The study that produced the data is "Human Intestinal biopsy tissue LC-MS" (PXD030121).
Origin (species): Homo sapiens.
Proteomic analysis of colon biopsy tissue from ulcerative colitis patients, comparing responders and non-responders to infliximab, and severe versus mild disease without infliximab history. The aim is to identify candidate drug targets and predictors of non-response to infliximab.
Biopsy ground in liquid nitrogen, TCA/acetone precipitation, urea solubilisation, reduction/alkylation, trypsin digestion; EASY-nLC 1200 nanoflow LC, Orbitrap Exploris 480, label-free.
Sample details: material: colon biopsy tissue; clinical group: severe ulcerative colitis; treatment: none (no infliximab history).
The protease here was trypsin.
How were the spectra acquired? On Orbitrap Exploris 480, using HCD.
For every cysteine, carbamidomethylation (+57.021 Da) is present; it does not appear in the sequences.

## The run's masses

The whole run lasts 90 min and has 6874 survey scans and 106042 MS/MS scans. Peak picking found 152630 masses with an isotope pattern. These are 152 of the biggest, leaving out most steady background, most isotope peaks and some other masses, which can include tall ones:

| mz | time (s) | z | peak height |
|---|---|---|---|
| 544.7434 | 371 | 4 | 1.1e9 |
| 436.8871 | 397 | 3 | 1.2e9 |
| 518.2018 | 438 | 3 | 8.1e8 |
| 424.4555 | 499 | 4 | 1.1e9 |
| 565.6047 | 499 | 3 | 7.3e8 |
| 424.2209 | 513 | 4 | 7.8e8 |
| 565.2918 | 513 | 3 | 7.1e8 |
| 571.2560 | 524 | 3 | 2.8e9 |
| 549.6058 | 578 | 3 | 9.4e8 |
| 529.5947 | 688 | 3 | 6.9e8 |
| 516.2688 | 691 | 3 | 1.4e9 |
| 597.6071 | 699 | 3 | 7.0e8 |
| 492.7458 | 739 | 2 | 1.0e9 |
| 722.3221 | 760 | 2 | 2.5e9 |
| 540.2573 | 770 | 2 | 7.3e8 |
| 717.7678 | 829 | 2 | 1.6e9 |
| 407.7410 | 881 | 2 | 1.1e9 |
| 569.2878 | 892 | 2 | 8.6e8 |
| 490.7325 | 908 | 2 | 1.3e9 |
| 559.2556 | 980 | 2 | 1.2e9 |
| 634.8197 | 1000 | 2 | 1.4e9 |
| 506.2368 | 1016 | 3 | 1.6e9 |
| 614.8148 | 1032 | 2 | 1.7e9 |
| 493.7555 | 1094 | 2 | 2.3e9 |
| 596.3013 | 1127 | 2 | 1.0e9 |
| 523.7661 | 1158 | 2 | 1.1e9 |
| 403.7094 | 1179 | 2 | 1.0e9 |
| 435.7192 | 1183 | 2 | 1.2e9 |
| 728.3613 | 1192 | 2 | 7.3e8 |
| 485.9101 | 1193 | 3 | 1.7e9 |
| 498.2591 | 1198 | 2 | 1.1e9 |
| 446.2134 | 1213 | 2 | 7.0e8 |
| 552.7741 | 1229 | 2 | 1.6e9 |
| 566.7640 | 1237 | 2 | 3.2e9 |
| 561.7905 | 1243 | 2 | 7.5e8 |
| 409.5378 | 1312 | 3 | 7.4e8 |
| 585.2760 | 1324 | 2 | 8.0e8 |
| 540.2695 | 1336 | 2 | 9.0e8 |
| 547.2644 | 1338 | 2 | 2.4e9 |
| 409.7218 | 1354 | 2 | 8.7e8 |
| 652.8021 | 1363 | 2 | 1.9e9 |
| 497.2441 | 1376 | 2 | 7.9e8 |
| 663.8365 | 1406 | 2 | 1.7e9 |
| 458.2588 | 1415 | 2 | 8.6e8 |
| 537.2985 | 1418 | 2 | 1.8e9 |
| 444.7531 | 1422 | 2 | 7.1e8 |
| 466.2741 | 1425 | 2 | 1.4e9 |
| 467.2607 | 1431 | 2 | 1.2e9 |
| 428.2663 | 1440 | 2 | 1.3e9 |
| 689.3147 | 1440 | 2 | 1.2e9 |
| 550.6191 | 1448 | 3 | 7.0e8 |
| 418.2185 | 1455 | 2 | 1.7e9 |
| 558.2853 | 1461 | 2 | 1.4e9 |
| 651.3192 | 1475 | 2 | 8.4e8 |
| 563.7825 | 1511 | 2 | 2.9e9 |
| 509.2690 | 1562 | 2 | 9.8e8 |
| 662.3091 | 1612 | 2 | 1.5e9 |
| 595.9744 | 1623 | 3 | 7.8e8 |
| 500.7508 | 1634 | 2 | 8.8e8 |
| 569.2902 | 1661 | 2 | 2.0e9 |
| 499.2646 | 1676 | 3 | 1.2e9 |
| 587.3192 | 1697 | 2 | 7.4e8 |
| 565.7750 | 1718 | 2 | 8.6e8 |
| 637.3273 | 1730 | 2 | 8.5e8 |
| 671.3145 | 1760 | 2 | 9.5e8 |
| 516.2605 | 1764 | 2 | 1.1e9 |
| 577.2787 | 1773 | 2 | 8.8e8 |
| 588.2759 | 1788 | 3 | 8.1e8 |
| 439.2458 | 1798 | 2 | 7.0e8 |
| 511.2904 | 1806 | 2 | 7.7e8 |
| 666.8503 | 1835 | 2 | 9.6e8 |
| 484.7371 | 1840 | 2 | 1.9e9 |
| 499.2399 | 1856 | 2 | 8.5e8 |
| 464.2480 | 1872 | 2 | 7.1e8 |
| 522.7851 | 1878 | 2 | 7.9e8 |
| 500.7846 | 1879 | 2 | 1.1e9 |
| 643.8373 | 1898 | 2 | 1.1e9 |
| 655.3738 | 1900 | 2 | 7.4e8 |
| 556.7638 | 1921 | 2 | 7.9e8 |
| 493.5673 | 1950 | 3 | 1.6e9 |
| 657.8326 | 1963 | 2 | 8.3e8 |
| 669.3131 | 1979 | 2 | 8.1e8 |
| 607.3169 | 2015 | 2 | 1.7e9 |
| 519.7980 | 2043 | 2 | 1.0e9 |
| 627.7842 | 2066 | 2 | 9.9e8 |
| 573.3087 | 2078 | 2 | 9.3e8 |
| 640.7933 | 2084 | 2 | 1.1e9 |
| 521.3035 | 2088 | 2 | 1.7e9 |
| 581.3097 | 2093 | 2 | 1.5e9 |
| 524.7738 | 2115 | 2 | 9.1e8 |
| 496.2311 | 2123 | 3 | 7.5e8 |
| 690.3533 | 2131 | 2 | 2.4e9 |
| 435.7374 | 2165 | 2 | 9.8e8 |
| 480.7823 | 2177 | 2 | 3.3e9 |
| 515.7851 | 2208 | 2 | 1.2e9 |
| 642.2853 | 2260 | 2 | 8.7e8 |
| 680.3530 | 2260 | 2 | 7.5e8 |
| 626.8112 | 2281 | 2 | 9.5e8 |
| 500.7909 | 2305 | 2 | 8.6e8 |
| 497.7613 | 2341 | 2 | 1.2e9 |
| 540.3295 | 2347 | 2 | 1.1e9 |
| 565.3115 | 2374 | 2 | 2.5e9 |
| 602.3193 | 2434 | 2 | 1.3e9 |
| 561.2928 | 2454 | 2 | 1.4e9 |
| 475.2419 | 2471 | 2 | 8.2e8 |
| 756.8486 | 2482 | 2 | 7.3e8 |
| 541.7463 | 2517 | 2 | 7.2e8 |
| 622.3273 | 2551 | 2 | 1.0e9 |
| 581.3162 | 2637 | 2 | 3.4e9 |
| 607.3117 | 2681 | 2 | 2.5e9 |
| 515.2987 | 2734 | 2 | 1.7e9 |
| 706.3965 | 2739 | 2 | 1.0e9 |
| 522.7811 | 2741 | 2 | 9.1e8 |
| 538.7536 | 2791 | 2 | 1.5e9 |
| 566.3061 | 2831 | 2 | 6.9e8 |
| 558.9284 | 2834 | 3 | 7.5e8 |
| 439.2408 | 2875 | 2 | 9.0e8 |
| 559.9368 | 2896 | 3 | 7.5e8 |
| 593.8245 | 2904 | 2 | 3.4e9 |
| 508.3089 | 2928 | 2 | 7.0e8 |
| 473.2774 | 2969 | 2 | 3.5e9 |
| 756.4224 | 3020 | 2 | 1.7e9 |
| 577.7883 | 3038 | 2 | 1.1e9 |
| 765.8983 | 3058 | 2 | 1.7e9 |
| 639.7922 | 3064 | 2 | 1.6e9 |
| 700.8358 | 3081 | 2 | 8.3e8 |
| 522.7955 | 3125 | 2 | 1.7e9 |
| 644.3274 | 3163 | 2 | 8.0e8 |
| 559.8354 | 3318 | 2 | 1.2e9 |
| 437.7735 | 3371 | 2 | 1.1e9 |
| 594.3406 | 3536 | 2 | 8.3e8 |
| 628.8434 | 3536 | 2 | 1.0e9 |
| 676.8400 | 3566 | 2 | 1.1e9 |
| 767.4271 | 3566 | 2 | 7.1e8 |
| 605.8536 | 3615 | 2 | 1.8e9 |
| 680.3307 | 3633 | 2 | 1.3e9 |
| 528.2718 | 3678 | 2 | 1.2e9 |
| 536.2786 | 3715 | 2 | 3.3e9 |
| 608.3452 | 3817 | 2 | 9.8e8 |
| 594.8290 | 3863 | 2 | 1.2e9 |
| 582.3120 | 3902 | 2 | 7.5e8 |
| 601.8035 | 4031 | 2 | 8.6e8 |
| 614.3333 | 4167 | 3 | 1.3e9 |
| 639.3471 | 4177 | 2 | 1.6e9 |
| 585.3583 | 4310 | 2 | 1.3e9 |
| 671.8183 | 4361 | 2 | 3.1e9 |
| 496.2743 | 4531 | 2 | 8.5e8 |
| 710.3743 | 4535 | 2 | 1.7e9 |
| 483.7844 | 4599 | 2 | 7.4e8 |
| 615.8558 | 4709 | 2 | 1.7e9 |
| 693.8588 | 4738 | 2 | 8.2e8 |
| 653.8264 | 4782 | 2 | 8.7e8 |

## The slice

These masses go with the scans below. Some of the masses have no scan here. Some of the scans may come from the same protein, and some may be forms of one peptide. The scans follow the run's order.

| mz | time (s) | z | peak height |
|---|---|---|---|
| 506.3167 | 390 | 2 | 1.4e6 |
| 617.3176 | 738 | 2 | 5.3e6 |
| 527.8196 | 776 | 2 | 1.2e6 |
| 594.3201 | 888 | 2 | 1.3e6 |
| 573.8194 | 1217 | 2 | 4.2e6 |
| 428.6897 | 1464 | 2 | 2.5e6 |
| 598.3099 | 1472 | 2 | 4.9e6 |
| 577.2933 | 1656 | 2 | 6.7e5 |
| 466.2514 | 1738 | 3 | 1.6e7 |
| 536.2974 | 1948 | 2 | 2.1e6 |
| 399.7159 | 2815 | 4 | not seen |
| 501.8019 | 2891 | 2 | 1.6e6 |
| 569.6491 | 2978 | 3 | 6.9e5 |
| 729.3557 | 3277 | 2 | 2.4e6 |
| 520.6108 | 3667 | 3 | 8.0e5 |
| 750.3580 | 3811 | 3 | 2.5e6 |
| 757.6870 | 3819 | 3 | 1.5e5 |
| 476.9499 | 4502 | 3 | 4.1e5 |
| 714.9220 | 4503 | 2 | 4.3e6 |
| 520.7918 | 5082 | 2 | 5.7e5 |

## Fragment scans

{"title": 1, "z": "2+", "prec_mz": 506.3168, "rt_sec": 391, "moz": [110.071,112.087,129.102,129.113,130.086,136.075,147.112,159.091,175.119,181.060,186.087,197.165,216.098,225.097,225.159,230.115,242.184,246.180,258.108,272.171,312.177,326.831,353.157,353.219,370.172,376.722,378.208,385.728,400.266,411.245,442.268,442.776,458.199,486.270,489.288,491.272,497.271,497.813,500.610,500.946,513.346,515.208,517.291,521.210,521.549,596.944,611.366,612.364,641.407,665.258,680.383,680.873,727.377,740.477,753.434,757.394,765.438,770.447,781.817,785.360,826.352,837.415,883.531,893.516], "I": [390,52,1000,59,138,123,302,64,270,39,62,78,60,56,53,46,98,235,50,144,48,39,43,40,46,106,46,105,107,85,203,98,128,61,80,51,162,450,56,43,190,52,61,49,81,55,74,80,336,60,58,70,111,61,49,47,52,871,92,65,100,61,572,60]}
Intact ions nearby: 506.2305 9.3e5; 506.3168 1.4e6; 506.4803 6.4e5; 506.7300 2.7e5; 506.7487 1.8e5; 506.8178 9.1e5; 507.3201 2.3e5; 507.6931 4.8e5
Fragment ions: 175.119: y1 +R; 272.171: y2 +P; 400.266: y3 +K; 513.346: y4 +L; 641.407: y5 +Q; 770.447: y6 +E; 385.728: y6^2; 883.531: y7 +L; 442.268: y7^2; 242.184: b2 +KL; 612.364: b5 +EQL; 753.434: y6-17; 376.722: y6-18^2; 225.159: b2-17; 353.219: b3-18; 258.108: internal EQ; 112.087: imm(R-17); 129.113: imm(R)
Top candidate: KLEQLKPR
Posterior probability: 99%
From: Talin-1 (TLN1, Q9Y490) (or a close relative)

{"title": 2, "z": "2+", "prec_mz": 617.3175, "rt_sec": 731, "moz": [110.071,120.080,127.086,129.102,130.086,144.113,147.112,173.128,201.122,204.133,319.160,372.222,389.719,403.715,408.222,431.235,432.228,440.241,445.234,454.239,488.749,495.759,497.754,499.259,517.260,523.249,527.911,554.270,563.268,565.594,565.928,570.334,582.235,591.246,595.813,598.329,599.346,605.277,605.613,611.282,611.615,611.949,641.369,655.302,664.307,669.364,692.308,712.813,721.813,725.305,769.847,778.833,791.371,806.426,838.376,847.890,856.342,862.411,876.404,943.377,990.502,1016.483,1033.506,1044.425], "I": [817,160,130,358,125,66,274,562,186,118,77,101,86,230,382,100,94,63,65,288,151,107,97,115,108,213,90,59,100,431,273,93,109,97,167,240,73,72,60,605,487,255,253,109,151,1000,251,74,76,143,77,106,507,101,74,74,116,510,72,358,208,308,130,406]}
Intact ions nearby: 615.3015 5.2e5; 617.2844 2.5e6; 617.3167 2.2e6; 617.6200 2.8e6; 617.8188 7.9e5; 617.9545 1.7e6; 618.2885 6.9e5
Fragment ions: 147.112: y1 +K; 563.268: y5; 692.308: y6 +E; 791.371: y7 +V; 862.411: y8 +A; 1033.506: y9 +K(carb); 517.260: y9^2; 201.122: b2 +TV; 372.222: b3 +K(carb); 129.102: y1-18; 130.086: y1-17; 1016.483: y9-17; 173.128: a2
Top candidate: TVK(carb)AVEDEATK
Posterior probability: 90%
From: Talin-1 (TLN1, Q9Y490)

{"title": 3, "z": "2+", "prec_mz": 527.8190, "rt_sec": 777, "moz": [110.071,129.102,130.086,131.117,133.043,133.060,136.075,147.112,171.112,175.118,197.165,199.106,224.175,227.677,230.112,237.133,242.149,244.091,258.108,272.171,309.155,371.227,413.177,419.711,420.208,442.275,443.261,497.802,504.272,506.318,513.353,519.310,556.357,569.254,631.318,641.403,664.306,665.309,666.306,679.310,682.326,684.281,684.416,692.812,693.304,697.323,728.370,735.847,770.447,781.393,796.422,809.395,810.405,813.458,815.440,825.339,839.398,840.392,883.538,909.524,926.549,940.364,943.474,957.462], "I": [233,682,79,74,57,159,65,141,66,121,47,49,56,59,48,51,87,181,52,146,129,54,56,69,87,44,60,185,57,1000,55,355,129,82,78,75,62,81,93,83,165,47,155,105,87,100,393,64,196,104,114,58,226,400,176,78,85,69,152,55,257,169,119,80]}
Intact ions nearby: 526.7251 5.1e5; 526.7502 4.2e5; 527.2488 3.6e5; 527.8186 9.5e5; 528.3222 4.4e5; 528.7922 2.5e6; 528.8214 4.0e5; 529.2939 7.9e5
Against scan 1, this peptide measures about 43.00 Da heavier. Recurring here: scan 1's y1 and y2. Shifted by that mass: scan 1's y4 to 556.357, y5 to 684.416, y6 to 813.458, y7 to 926.549.
Fragment ions: 175.118: y1 +R; 272.171: y2 +P; 556.357: y4 +LK(carb); 684.416: y5 +Q; 813.458: y6 +E; 926.549: y7 +L; 371.227: b3 +KLE; 796.422: y6-17; 909.524: y7-17; 224.175: b2-18; 519.310: prec-17^2
Top candidate: KLEQLK(carb)PR
Posterior probability: 90%
From: Talin-1 (TLN1, Q9Y490) (or a close relative)

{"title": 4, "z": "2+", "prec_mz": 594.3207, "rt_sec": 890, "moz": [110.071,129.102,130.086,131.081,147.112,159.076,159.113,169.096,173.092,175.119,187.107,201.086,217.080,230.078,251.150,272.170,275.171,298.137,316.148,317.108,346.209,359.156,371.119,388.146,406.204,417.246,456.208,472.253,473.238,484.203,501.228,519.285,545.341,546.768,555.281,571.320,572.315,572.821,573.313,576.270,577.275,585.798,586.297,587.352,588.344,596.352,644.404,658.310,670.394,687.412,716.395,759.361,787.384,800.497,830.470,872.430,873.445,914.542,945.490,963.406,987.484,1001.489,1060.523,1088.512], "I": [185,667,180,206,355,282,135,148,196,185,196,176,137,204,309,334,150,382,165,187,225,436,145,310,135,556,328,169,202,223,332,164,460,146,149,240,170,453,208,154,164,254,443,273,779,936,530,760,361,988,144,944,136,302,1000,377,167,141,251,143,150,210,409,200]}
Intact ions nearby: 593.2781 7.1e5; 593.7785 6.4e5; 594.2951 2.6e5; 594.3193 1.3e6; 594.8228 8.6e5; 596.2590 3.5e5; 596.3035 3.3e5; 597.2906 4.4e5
Fragment ions: 147.112: y1 +K; 275.171: y2 +Q; 346.209: y3 +A; 417.246: y4 +A; 588.344: y5 +K(carb); 687.412: y6 +V; 800.497: y7 +L; 914.542: y8 +N; 159.076: b2 +AS; 388.146: b4 +DN; 501.228: b5 +L; 129.102: y1-18; 130.086: y1-17; 571.320: y5-17; 670.394: y6-17; 371.119: b4-17; 484.203: b5-17; 131.081: a2; 473.238: a5; 317.108: internal SDN
Top candidate: ASDNLVK(carb)AAQK
Posterior probability: 90%
From: Talin-1 (TLN1, Q9Y490)

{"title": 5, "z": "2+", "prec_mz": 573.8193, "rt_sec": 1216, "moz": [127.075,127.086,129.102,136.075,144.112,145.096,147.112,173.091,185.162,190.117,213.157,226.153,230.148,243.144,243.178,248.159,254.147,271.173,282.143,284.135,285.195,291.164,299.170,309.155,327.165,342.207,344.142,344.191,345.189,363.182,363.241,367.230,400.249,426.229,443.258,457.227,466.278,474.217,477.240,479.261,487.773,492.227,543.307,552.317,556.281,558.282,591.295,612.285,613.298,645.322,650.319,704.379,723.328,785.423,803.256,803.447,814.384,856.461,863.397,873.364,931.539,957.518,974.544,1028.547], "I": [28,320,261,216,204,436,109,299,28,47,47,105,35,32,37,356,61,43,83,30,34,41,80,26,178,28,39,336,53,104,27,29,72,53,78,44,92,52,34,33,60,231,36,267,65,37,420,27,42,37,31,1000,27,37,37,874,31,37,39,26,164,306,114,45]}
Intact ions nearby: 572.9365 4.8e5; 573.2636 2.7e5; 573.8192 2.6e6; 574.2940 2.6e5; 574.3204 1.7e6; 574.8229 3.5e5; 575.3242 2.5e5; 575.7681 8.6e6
Fragment ions: 147.112: y1 +K; 248.159: y2 +T; 363.182: y3 +D; 492.227: y4 +E; 591.295: y5 +V; 704.379: y6 +L; 803.447: y7 +V; 974.544: y8 +K(carb); 487.773: y8^2; 173.091: b2 +TA; 344.191: b3 +K(carb); 443.258: b4 +V; 129.102: y1-18; 230.148: y2-18; 474.217: y4-18; 957.518: y8-17; 479.261: y8-17^2; 1028.547: y9-17; 327.165: b3-17; 426.229: b4-17; 145.096: a2; 185.162: internal VL-28; 213.157: internal VL; 243.144: internal AK(carb); 243.178: internal K(carb)V-28; 271.173: internal K(carb)V; 344.142: internal VED; 457.227: internal LVED
Top candidate: TAK(carb)VLVEDTK
Posterior probability: 90%
From: Talin-1 (TLN1, Q9Y490)

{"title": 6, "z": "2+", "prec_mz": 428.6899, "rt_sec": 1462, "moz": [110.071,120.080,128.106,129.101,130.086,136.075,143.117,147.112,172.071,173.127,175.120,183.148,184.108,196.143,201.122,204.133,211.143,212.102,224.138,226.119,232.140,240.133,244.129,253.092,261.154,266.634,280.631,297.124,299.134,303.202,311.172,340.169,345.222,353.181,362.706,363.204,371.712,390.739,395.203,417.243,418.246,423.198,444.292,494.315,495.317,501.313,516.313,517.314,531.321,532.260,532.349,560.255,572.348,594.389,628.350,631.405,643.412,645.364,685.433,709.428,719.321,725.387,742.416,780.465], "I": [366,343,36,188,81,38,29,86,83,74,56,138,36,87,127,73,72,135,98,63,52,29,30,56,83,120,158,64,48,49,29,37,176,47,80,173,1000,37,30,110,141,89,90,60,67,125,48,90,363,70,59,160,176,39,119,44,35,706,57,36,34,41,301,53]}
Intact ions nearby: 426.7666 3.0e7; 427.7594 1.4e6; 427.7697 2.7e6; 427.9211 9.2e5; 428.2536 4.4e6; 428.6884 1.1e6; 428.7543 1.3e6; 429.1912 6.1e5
Fragment ions: none made
Top candidate: none found

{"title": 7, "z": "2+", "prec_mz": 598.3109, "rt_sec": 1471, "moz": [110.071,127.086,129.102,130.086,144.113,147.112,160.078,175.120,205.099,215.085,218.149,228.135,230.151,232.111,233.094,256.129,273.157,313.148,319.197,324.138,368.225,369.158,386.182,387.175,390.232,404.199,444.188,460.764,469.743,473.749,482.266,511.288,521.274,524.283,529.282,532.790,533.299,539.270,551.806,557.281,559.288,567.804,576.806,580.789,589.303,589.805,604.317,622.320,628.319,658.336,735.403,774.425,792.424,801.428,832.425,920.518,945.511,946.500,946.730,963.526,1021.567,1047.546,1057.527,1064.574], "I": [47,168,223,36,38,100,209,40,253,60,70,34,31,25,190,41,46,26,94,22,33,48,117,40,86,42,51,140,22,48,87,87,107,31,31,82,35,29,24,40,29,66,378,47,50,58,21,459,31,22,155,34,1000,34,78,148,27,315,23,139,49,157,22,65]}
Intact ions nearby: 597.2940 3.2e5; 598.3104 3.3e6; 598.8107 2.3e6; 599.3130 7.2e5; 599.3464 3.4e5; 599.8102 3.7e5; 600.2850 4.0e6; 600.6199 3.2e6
Fragment ions: 147.112: y1 +K; 218.149: y2 +A; 319.197: y3 +T; 390.232: y4 +A; 521.274: y5 +M; 622.320: y6 +T; 735.403: y7 +I; 792.424: y8 +G; 963.526: y9 +K(carb); 482.266: y9^2; 1064.574: y10 +T; 532.790: y10^2; 233.094: b2 +MT; 404.199: b3 +K(carb); 129.102: y1-18; 130.086: y1-17; 945.511: y9-18; 946.500: y9-17; 473.749: y9-17^2; 1047.546: y10-17; 215.085: b2-18; 386.182: b3-18; 444.188: b4-17; 205.099: a2; 589.303: prec-18^2; 273.157: internal TK(carb); 589.805: prec-18^2+i
Top candidate: MTK(carb)GITMATAK
Posterior probability: 90%
From: Talin-1 (TLN1, Q9Y490) (or a close relative)

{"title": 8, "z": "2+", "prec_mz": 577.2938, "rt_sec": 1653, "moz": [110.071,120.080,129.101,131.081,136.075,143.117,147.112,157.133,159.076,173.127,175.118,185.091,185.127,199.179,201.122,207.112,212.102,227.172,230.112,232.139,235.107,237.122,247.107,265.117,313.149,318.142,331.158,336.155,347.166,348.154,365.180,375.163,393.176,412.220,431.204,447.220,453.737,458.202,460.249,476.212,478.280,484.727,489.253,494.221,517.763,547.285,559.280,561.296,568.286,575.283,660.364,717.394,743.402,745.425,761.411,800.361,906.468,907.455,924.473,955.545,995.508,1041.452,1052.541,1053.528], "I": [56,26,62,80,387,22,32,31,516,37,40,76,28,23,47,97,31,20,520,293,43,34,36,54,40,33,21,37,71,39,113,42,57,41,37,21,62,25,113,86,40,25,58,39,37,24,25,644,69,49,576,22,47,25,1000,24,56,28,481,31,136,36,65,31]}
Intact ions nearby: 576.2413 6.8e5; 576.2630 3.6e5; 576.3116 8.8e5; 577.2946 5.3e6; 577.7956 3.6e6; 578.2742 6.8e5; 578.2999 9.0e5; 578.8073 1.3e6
Fragment ions: 175.118: y1 +R; 232.139: y2 +G; 347.166: y3 +D; 460.249: y4 +L; 561.296: y5 +T; 660.364: y6 +V; 761.411: y7 +T; 924.473: y8 +Y; 995.508: y9 +A; 1052.541: y10 +G; 159.076: b2 +TG; 230.112: b3 +A; 393.176: b4 +Y; 494.221: b5 +T; 743.402: y7-18; 906.468: y8-18; 907.455: y8-17; 453.737: y8-18^2; 489.253: y9-18^2; 517.763: y10-18^2; 212.102: b3-18; 375.163: b4-18; 476.212: b5-18; 575.283: b6-18; 131.081: a2; 365.180: a4; 568.286: prec-18^2; 173.127: internal TV-28; 201.122: internal TV; 207.112: internal AY-28; 235.107: internal AY; 237.122: internal YT-28; 247.107: internal YT-18; 265.117: internal YT; 318.142: internal AYT-18; 336.155: internal AYT; 136.075: imm(Y)
Top candidate: TGAYTVTLDGR
Posterior probability: 99%
From: Flavin reductase (NADPH) (BLVRB, P30043)

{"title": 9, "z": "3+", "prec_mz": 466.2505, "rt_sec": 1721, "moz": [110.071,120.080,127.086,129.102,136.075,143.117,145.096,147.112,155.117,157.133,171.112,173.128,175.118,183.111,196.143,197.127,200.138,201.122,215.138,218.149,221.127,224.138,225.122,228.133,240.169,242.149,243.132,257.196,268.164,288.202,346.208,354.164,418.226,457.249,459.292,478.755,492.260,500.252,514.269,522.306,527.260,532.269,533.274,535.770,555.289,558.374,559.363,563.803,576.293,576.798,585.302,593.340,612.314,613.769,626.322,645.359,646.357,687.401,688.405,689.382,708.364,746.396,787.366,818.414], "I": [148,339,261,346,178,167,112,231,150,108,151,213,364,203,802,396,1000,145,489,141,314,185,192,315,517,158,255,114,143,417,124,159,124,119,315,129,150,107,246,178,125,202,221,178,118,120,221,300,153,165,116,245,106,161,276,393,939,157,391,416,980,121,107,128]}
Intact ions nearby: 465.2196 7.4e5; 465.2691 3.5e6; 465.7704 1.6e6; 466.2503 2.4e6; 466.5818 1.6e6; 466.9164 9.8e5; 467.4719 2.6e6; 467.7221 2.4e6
Fragment ions: 147.112: y1 +K; 418.226: y4 +GVD; 555.289: y5 +H; 626.322: y6 +A; 500.252: y9^2 +AMK(carb); 535.770: y10^2 +A; 585.302: y11^2 +V; 228.133: b2 +NI; 129.102: y1-18; 527.260: y10-17^2; 576.293: y11-18^2; 576.798: y11-17^2; 200.138: a2; 110.071: imm(H)
Top candidate: NIVAAMK(carb)AHGVDK
Posterior probability: 70%
Also possible: something unlisted 30%
From: Flavin reductase (NADPH) (BLVRB, P30043), if the peptide is right

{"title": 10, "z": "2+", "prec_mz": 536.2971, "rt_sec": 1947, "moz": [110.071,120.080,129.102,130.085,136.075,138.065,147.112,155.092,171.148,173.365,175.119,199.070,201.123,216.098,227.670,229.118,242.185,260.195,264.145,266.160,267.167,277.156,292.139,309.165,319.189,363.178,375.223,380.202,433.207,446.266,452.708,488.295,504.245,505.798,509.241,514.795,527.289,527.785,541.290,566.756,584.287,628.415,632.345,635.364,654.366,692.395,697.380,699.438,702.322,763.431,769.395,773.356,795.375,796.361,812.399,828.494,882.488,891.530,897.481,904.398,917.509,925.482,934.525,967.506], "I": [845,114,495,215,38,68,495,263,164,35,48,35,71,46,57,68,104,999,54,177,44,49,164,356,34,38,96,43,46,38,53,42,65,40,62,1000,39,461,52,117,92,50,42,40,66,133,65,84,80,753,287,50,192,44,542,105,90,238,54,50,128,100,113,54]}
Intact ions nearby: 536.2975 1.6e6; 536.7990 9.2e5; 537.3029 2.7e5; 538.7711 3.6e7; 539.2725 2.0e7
Fragment ions: 147.112: y1 +K; 260.195: y2 +L; 375.223: y3 +D; 692.395: y6 +GFL; 763.431: y7 +A; 934.525: y8 +K(carb); 309.165: b2 +HK(carb); 380.202: b3 +A; 584.287: b5 +GF; 697.380: b6 +L; 812.399: b7 +D; 925.482: b8 +L; 129.102: y1-18; 130.085: y1-17; 242.185: y2-18; 917.509: y8-17; 292.139: b2-17; 363.178: b3-17; 795.375: b7-17; 527.289: prec-18^2; 527.785: prec-17^2; 201.123: internal LD-28; 229.118: internal LD; 433.207: internal GFLD; 110.071: imm(H); 120.080: imm(F)
Top candidate: HK(carb)AGFLDLK
Posterior probability: 85%
Also possible: something unlisted 15%
From: Talin-1 (TLN1, Q9Y490)

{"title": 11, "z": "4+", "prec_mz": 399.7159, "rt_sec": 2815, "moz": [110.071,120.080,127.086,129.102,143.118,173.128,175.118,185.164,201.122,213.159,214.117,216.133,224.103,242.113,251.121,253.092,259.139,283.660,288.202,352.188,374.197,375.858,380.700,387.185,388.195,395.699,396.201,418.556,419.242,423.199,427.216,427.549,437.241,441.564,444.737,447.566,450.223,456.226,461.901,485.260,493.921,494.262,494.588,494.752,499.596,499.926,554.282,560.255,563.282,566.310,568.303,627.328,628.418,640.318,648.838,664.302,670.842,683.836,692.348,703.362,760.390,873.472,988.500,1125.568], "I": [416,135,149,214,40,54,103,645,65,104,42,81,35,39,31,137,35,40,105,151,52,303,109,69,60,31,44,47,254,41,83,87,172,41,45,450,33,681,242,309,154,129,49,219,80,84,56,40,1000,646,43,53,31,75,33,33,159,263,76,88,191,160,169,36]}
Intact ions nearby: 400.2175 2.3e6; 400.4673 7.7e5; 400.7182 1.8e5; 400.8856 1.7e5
Fragment ions: 175.118: y1 +R; 288.202: y2 +L; 419.242: y3 +M; 566.310: y4 +F; 283.660: y4^2; 703.362: y5 +H; 352.188: y5^2; 760.390: y6 +G; 380.700: y6^2; 873.472: y7 +L; 437.241: y7^2; 988.500: y8 +D; 494.752: y8^2; 1125.568: y9 +H; 563.282: y9^2; 375.858: y9^3; 648.838: y10^2 +K(carb); 692.348: y11^2 +S; 461.901: y11^3; 499.596: y12^3 +I; 213.159: b2 +VI; 554.282: y9-18^2; 640.318: y10-17^2; 683.836: y11-17^2; 185.164: a2; 173.128: internal IS-28; 201.122: internal IS; 253.092: internal HD; 259.139: internal SK(carb); 396.201: internal SK(carb)H; 423.199: internal HDLG; 110.071: imm(H); 120.080: imm(F)
Top candidate: VISK(carb)HDLGHFMLR
Posterior probability: 85%
Also possible: something unlisted 15%
From: Flavin reductase (NADPH) (BLVRB, P30043)

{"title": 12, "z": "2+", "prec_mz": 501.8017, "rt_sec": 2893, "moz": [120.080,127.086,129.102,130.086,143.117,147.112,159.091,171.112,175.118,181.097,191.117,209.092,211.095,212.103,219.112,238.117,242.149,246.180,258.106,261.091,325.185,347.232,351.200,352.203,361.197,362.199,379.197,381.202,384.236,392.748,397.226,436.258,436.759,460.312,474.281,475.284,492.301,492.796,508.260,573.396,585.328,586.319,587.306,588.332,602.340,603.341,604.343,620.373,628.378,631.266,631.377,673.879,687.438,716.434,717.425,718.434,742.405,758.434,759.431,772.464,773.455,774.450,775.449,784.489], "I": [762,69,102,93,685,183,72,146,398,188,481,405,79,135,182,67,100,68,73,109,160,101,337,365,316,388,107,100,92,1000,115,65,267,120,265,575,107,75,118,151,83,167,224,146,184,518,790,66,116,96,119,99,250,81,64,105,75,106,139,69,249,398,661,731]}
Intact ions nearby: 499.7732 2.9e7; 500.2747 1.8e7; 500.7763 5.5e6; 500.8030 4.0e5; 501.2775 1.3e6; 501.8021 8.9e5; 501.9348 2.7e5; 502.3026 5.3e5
Fragment ions: 147.112: y1 +K; 246.180: y2 +V; 347.232: y3 +T; 460.312: y4 +I; 573.396: y5 +L; 687.438: y6 +N; 784.489: y7 +P; 392.748: y7^2; 219.112: b2 +FA; 129.102: y1-18; 130.086: y1-17; 384.236: y7-17^2; 191.117: a2; 492.796: prec-18^2; 325.185: internal PNL; 120.080: imm(F)
Top candidate: FAPNLITVK
Posterior probability: 99%
From: RNA polymerase II subunit A C-terminal domain phosphatase (CTDP1, Q9Y5B0)

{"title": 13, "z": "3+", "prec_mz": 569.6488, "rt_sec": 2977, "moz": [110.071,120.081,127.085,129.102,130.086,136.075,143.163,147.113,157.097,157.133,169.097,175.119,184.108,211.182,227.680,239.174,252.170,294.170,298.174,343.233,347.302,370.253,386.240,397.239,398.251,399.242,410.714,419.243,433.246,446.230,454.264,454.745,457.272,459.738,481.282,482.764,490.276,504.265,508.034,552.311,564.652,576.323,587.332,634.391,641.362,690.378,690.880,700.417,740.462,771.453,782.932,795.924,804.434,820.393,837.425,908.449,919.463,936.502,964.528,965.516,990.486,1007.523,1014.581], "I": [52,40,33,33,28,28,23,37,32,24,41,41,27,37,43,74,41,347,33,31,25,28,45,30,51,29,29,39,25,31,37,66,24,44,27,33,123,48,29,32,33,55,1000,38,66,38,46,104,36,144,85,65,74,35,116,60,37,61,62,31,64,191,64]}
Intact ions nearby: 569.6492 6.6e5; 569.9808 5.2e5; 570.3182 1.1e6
Fragment ions: 175.119: y1 +R; 419.243: y3 +IM; 490.276: y4 +A; 587.332: y5 +P; 294.170: y5^2; 700.417: y6 +L; 771.453: y7 +A; 1014.581: y10 +GSV; 576.323: y11^2 +H; 690.378: y13^2 +VE; 804.434: y15^2 +GK(carb); 157.097: b2 +VG; 837.425: b8; 936.502: b9 +V; 1007.523: b10 +A; 504.265: b10^2; 795.924: y15-17^2; 820.393: b8-17; 919.463: b9-17; 459.738: b9-18^2; 990.486: b10-17; 129.102: a2; 169.097: internal PA; 110.071: imm(H); 690.880: y13^2+i
Top candidate: VGK(carb)VEHGSVALPAIMR
Posterior probability: 90%
From: Talin-1 (TLN1, Q9Y490)

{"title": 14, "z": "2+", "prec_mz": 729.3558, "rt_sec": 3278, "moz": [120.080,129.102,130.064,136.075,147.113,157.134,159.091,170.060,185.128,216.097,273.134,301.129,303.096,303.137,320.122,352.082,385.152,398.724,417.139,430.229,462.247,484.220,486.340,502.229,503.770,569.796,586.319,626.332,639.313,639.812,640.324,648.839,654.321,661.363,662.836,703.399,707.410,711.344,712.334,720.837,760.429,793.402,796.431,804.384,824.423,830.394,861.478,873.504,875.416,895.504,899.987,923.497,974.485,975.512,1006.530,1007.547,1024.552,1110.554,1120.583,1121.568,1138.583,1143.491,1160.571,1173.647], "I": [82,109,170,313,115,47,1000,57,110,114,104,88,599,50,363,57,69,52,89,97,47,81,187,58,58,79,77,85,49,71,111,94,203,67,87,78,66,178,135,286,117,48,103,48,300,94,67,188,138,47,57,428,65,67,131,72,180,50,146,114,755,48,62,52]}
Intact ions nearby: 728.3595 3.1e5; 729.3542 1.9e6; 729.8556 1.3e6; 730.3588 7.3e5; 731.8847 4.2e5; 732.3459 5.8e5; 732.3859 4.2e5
Fragment ions: none made
Top candidate: unknown

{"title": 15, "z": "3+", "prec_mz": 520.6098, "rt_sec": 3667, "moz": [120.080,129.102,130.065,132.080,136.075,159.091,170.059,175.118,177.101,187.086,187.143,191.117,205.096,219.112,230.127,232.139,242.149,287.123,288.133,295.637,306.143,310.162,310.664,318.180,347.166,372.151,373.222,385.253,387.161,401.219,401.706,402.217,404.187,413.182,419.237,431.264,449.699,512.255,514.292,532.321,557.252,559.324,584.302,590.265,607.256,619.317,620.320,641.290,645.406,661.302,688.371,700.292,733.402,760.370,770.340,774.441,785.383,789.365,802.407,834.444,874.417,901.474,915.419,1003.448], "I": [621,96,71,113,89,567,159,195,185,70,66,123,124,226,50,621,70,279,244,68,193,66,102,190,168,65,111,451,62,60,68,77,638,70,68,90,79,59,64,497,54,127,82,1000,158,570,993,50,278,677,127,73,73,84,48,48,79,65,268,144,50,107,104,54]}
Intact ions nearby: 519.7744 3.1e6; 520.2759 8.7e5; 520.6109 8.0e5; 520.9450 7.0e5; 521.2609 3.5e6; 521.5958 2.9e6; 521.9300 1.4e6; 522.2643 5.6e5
Fragment ions: 175.118: y1 +R; 385.253: y3 +PL; 532.321: y4 +F; 645.406: y5 +L; 915.419: b7; 413.182: b3-17; 641.290: b5-17; 770.340: b6-17; 449.699: b7-17^2; 120.080: imm(F); 159.091: imm(W)
Top candidate: WDKVEEQLFPLR
Posterior probability: 90%
From: RNA polymerase II subunit A C-terminal domain phosphatase (CTDP1, Q9Y5B0)

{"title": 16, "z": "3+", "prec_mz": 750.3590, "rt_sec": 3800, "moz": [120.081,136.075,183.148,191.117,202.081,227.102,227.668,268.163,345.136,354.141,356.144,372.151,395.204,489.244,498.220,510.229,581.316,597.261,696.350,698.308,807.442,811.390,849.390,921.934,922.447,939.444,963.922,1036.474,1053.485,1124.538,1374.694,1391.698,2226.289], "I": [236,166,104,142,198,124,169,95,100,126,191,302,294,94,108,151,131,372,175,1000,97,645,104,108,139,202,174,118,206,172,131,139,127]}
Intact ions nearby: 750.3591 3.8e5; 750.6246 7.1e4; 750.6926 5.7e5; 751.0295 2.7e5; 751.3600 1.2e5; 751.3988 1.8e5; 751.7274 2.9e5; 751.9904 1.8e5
Fragment ions: 395.204: y3 +YGR; 510.229: y4 +D; 597.261: y5 +S; 698.308: y6 +T; 811.390: y7 +L; 939.444: y8 +Q; 1053.485: y9 +N; 1124.538: y10 +A; 1391.698: y13 +GPL; 696.350: y13^2; 202.081: b2 +SN; 1036.474: y9-17; 921.934: y17-17^2; 372.151: b4-18; 227.102: internal PE; 268.163: internal LGP; 356.144: internal PEE; 136.075: imm(Y)
Top candidate: SNTSPEELGPLANQLTSDYGR
Posterior probability: 99%
From: Talin-1 (TLN1, Q9Y490)

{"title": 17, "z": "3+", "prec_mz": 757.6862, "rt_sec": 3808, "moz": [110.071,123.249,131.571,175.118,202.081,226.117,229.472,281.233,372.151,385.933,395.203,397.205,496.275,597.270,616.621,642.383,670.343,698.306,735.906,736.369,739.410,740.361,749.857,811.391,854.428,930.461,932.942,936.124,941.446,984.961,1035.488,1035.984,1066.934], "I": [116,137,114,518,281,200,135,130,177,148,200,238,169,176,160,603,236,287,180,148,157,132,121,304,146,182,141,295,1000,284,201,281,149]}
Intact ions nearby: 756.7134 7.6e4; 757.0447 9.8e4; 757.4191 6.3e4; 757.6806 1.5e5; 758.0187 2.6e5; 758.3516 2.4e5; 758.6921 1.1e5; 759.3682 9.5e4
Fragment ions: 175.118: y1 +R; 395.203: y3 +YG; 698.306: y6 +TSD; 811.391: y7 +L; 941.446: y17^2; 984.961: y18^2 +S; 1035.488: y19^2 +T; 202.081: b2 +SN; 932.942: y17-17^2; 372.151: b4-18; 397.205: internal ELGP; 1035.984: y19^2+i
Top candidate: SNTSPEELGPLANQLTSDYGR + a sodium ion in place of a proton (+21.982 Da) (site open)
Posterior probability: 40%
Also possible: something unlisted 60%
From: Talin-1 (TLN1, Q9Y490), if the peptide is right

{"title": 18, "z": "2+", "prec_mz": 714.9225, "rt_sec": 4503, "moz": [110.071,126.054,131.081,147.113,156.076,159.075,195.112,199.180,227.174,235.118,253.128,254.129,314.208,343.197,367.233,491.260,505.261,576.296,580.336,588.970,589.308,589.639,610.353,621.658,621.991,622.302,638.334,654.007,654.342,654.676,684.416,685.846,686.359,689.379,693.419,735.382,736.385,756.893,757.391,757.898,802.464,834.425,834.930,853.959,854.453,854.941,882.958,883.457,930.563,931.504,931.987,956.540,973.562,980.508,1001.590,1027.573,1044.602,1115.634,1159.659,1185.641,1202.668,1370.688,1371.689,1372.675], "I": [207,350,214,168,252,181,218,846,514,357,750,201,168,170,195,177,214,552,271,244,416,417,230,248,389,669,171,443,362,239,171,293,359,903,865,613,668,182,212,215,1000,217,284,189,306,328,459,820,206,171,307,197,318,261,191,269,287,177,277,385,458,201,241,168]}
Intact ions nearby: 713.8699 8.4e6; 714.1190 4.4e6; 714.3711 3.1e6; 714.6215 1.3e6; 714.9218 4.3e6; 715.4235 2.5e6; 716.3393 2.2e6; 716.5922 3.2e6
Fragment ions: 147.113: y1 +K; 505.261: y5; 576.296: y6 +A; 689.379: y7 +L; 802.464: y8 +I; 973.562: y9 +K(carb); 1044.602: y10 +A; 1115.634: y11 +A; 1202.668: y12 +S; 227.174: b2 +LL; 314.208: b3 +S; 956.540: y9-17; 1027.573: y10-17; 1185.641: y12-17; 367.233: b4-18; 610.353: b6-17; 199.180: a2; 343.197: internal LSAA
Top candidate: LLSAAK(carb)ILADATAK
Posterior probability: 90%
From: Talin-1 (TLN1, Q9Y490)

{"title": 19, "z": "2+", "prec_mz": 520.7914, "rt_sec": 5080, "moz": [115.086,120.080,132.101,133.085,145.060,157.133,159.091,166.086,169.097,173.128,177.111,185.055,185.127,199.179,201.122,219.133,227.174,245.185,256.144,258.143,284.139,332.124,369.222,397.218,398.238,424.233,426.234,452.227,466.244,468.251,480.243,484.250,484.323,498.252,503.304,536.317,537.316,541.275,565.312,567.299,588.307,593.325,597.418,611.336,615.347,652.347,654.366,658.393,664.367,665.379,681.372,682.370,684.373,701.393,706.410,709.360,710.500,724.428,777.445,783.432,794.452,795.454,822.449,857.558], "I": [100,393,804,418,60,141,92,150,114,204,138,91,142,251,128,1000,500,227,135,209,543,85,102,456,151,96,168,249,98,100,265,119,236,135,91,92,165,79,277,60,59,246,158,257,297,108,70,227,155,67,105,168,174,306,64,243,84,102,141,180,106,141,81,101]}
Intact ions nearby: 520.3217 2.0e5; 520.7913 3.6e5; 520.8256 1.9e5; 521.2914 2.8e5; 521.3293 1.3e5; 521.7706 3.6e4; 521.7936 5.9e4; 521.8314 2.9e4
Fragment ions: none made
Top candidate: no confident match

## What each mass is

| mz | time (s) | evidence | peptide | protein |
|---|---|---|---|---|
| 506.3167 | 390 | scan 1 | KLEQLKPR | TLN1 (or a close relative) |
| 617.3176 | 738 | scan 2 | TVK(carb)AVEDEATK | TLN1 |
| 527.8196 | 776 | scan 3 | KLEQLK(carb)PR | TLN1 (or a close relative) |
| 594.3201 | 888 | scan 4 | ASDNLVK(carb)AAQK | TLN1 |
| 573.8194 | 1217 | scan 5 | TAK(carb)VLVEDTK | TLN1 |
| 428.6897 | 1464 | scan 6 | unassigned | - |
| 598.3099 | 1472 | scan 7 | MTK(carb)GITMATAK | TLN1 (or a close relative) |
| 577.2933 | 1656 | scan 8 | TGAYTVTLDGR | BLVRB |
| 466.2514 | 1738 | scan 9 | NIVAAMK(carb)AHGVDK (uncertain) | BLVRB, if the peptide is right |
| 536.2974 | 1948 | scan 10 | HK(carb)AGFLDLK | TLN1 |
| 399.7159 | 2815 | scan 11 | VISK(carb)HDLGHFMLR | BLVRB |
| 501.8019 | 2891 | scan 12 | FAPNLITVK | CTDP1 |
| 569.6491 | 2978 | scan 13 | VGK(carb)VEHGSVALPAIMR | TLN1 |
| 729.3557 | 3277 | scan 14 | unassigned | - |
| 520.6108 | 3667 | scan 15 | WDKVEEQLFPLR | CTDP1 |
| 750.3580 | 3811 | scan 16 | SNTSPEELGPLANQLTSDYGR | TLN1 |
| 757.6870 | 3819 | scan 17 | SNTSPEELGPLANQLTSDYGR and a sodium ion in place of a proton (+21.982 Da), position not fixed by the fragments (only a guess) | TLN1, if the peptide is right |
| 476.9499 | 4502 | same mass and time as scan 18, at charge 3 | LLSAAK(carb)ILADATAK | TLN1 |
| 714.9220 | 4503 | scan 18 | LLSAAK(carb)ILADATAK | TLN1 |
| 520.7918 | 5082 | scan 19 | unassigned | - |

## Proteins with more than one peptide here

- Scans 1, 2, 3, 4, 5, 7, 10, 13, 16 and 18: 9 peptides of Talin-1 (TLN1, Q9Y490). These scans cover residues 255-263, 439-454, 856-869, 1875-1895, 2022-2031, 2131-2141, 2178-2188, 2322-2329 and 2466-2476 of its 2541 residues. 2 of the peptides could also come from a close relative. Scan 17 may belong here too.
- Scans 8 and 11: 2 peptides of Flavin reductase (NADPH) (BLVRB, P30043). These scans cover residues 160-170 and 175-187 of its 206 residues. Scan 9 may belong here too.
- Scans 12 and 15: 2 peptides of RNA polymerase II subunit A C-terminal domain phosphatase (CTDP1, Q9Y5B0). These scans cover residues 310-318 and 718-729 of its 961 residues.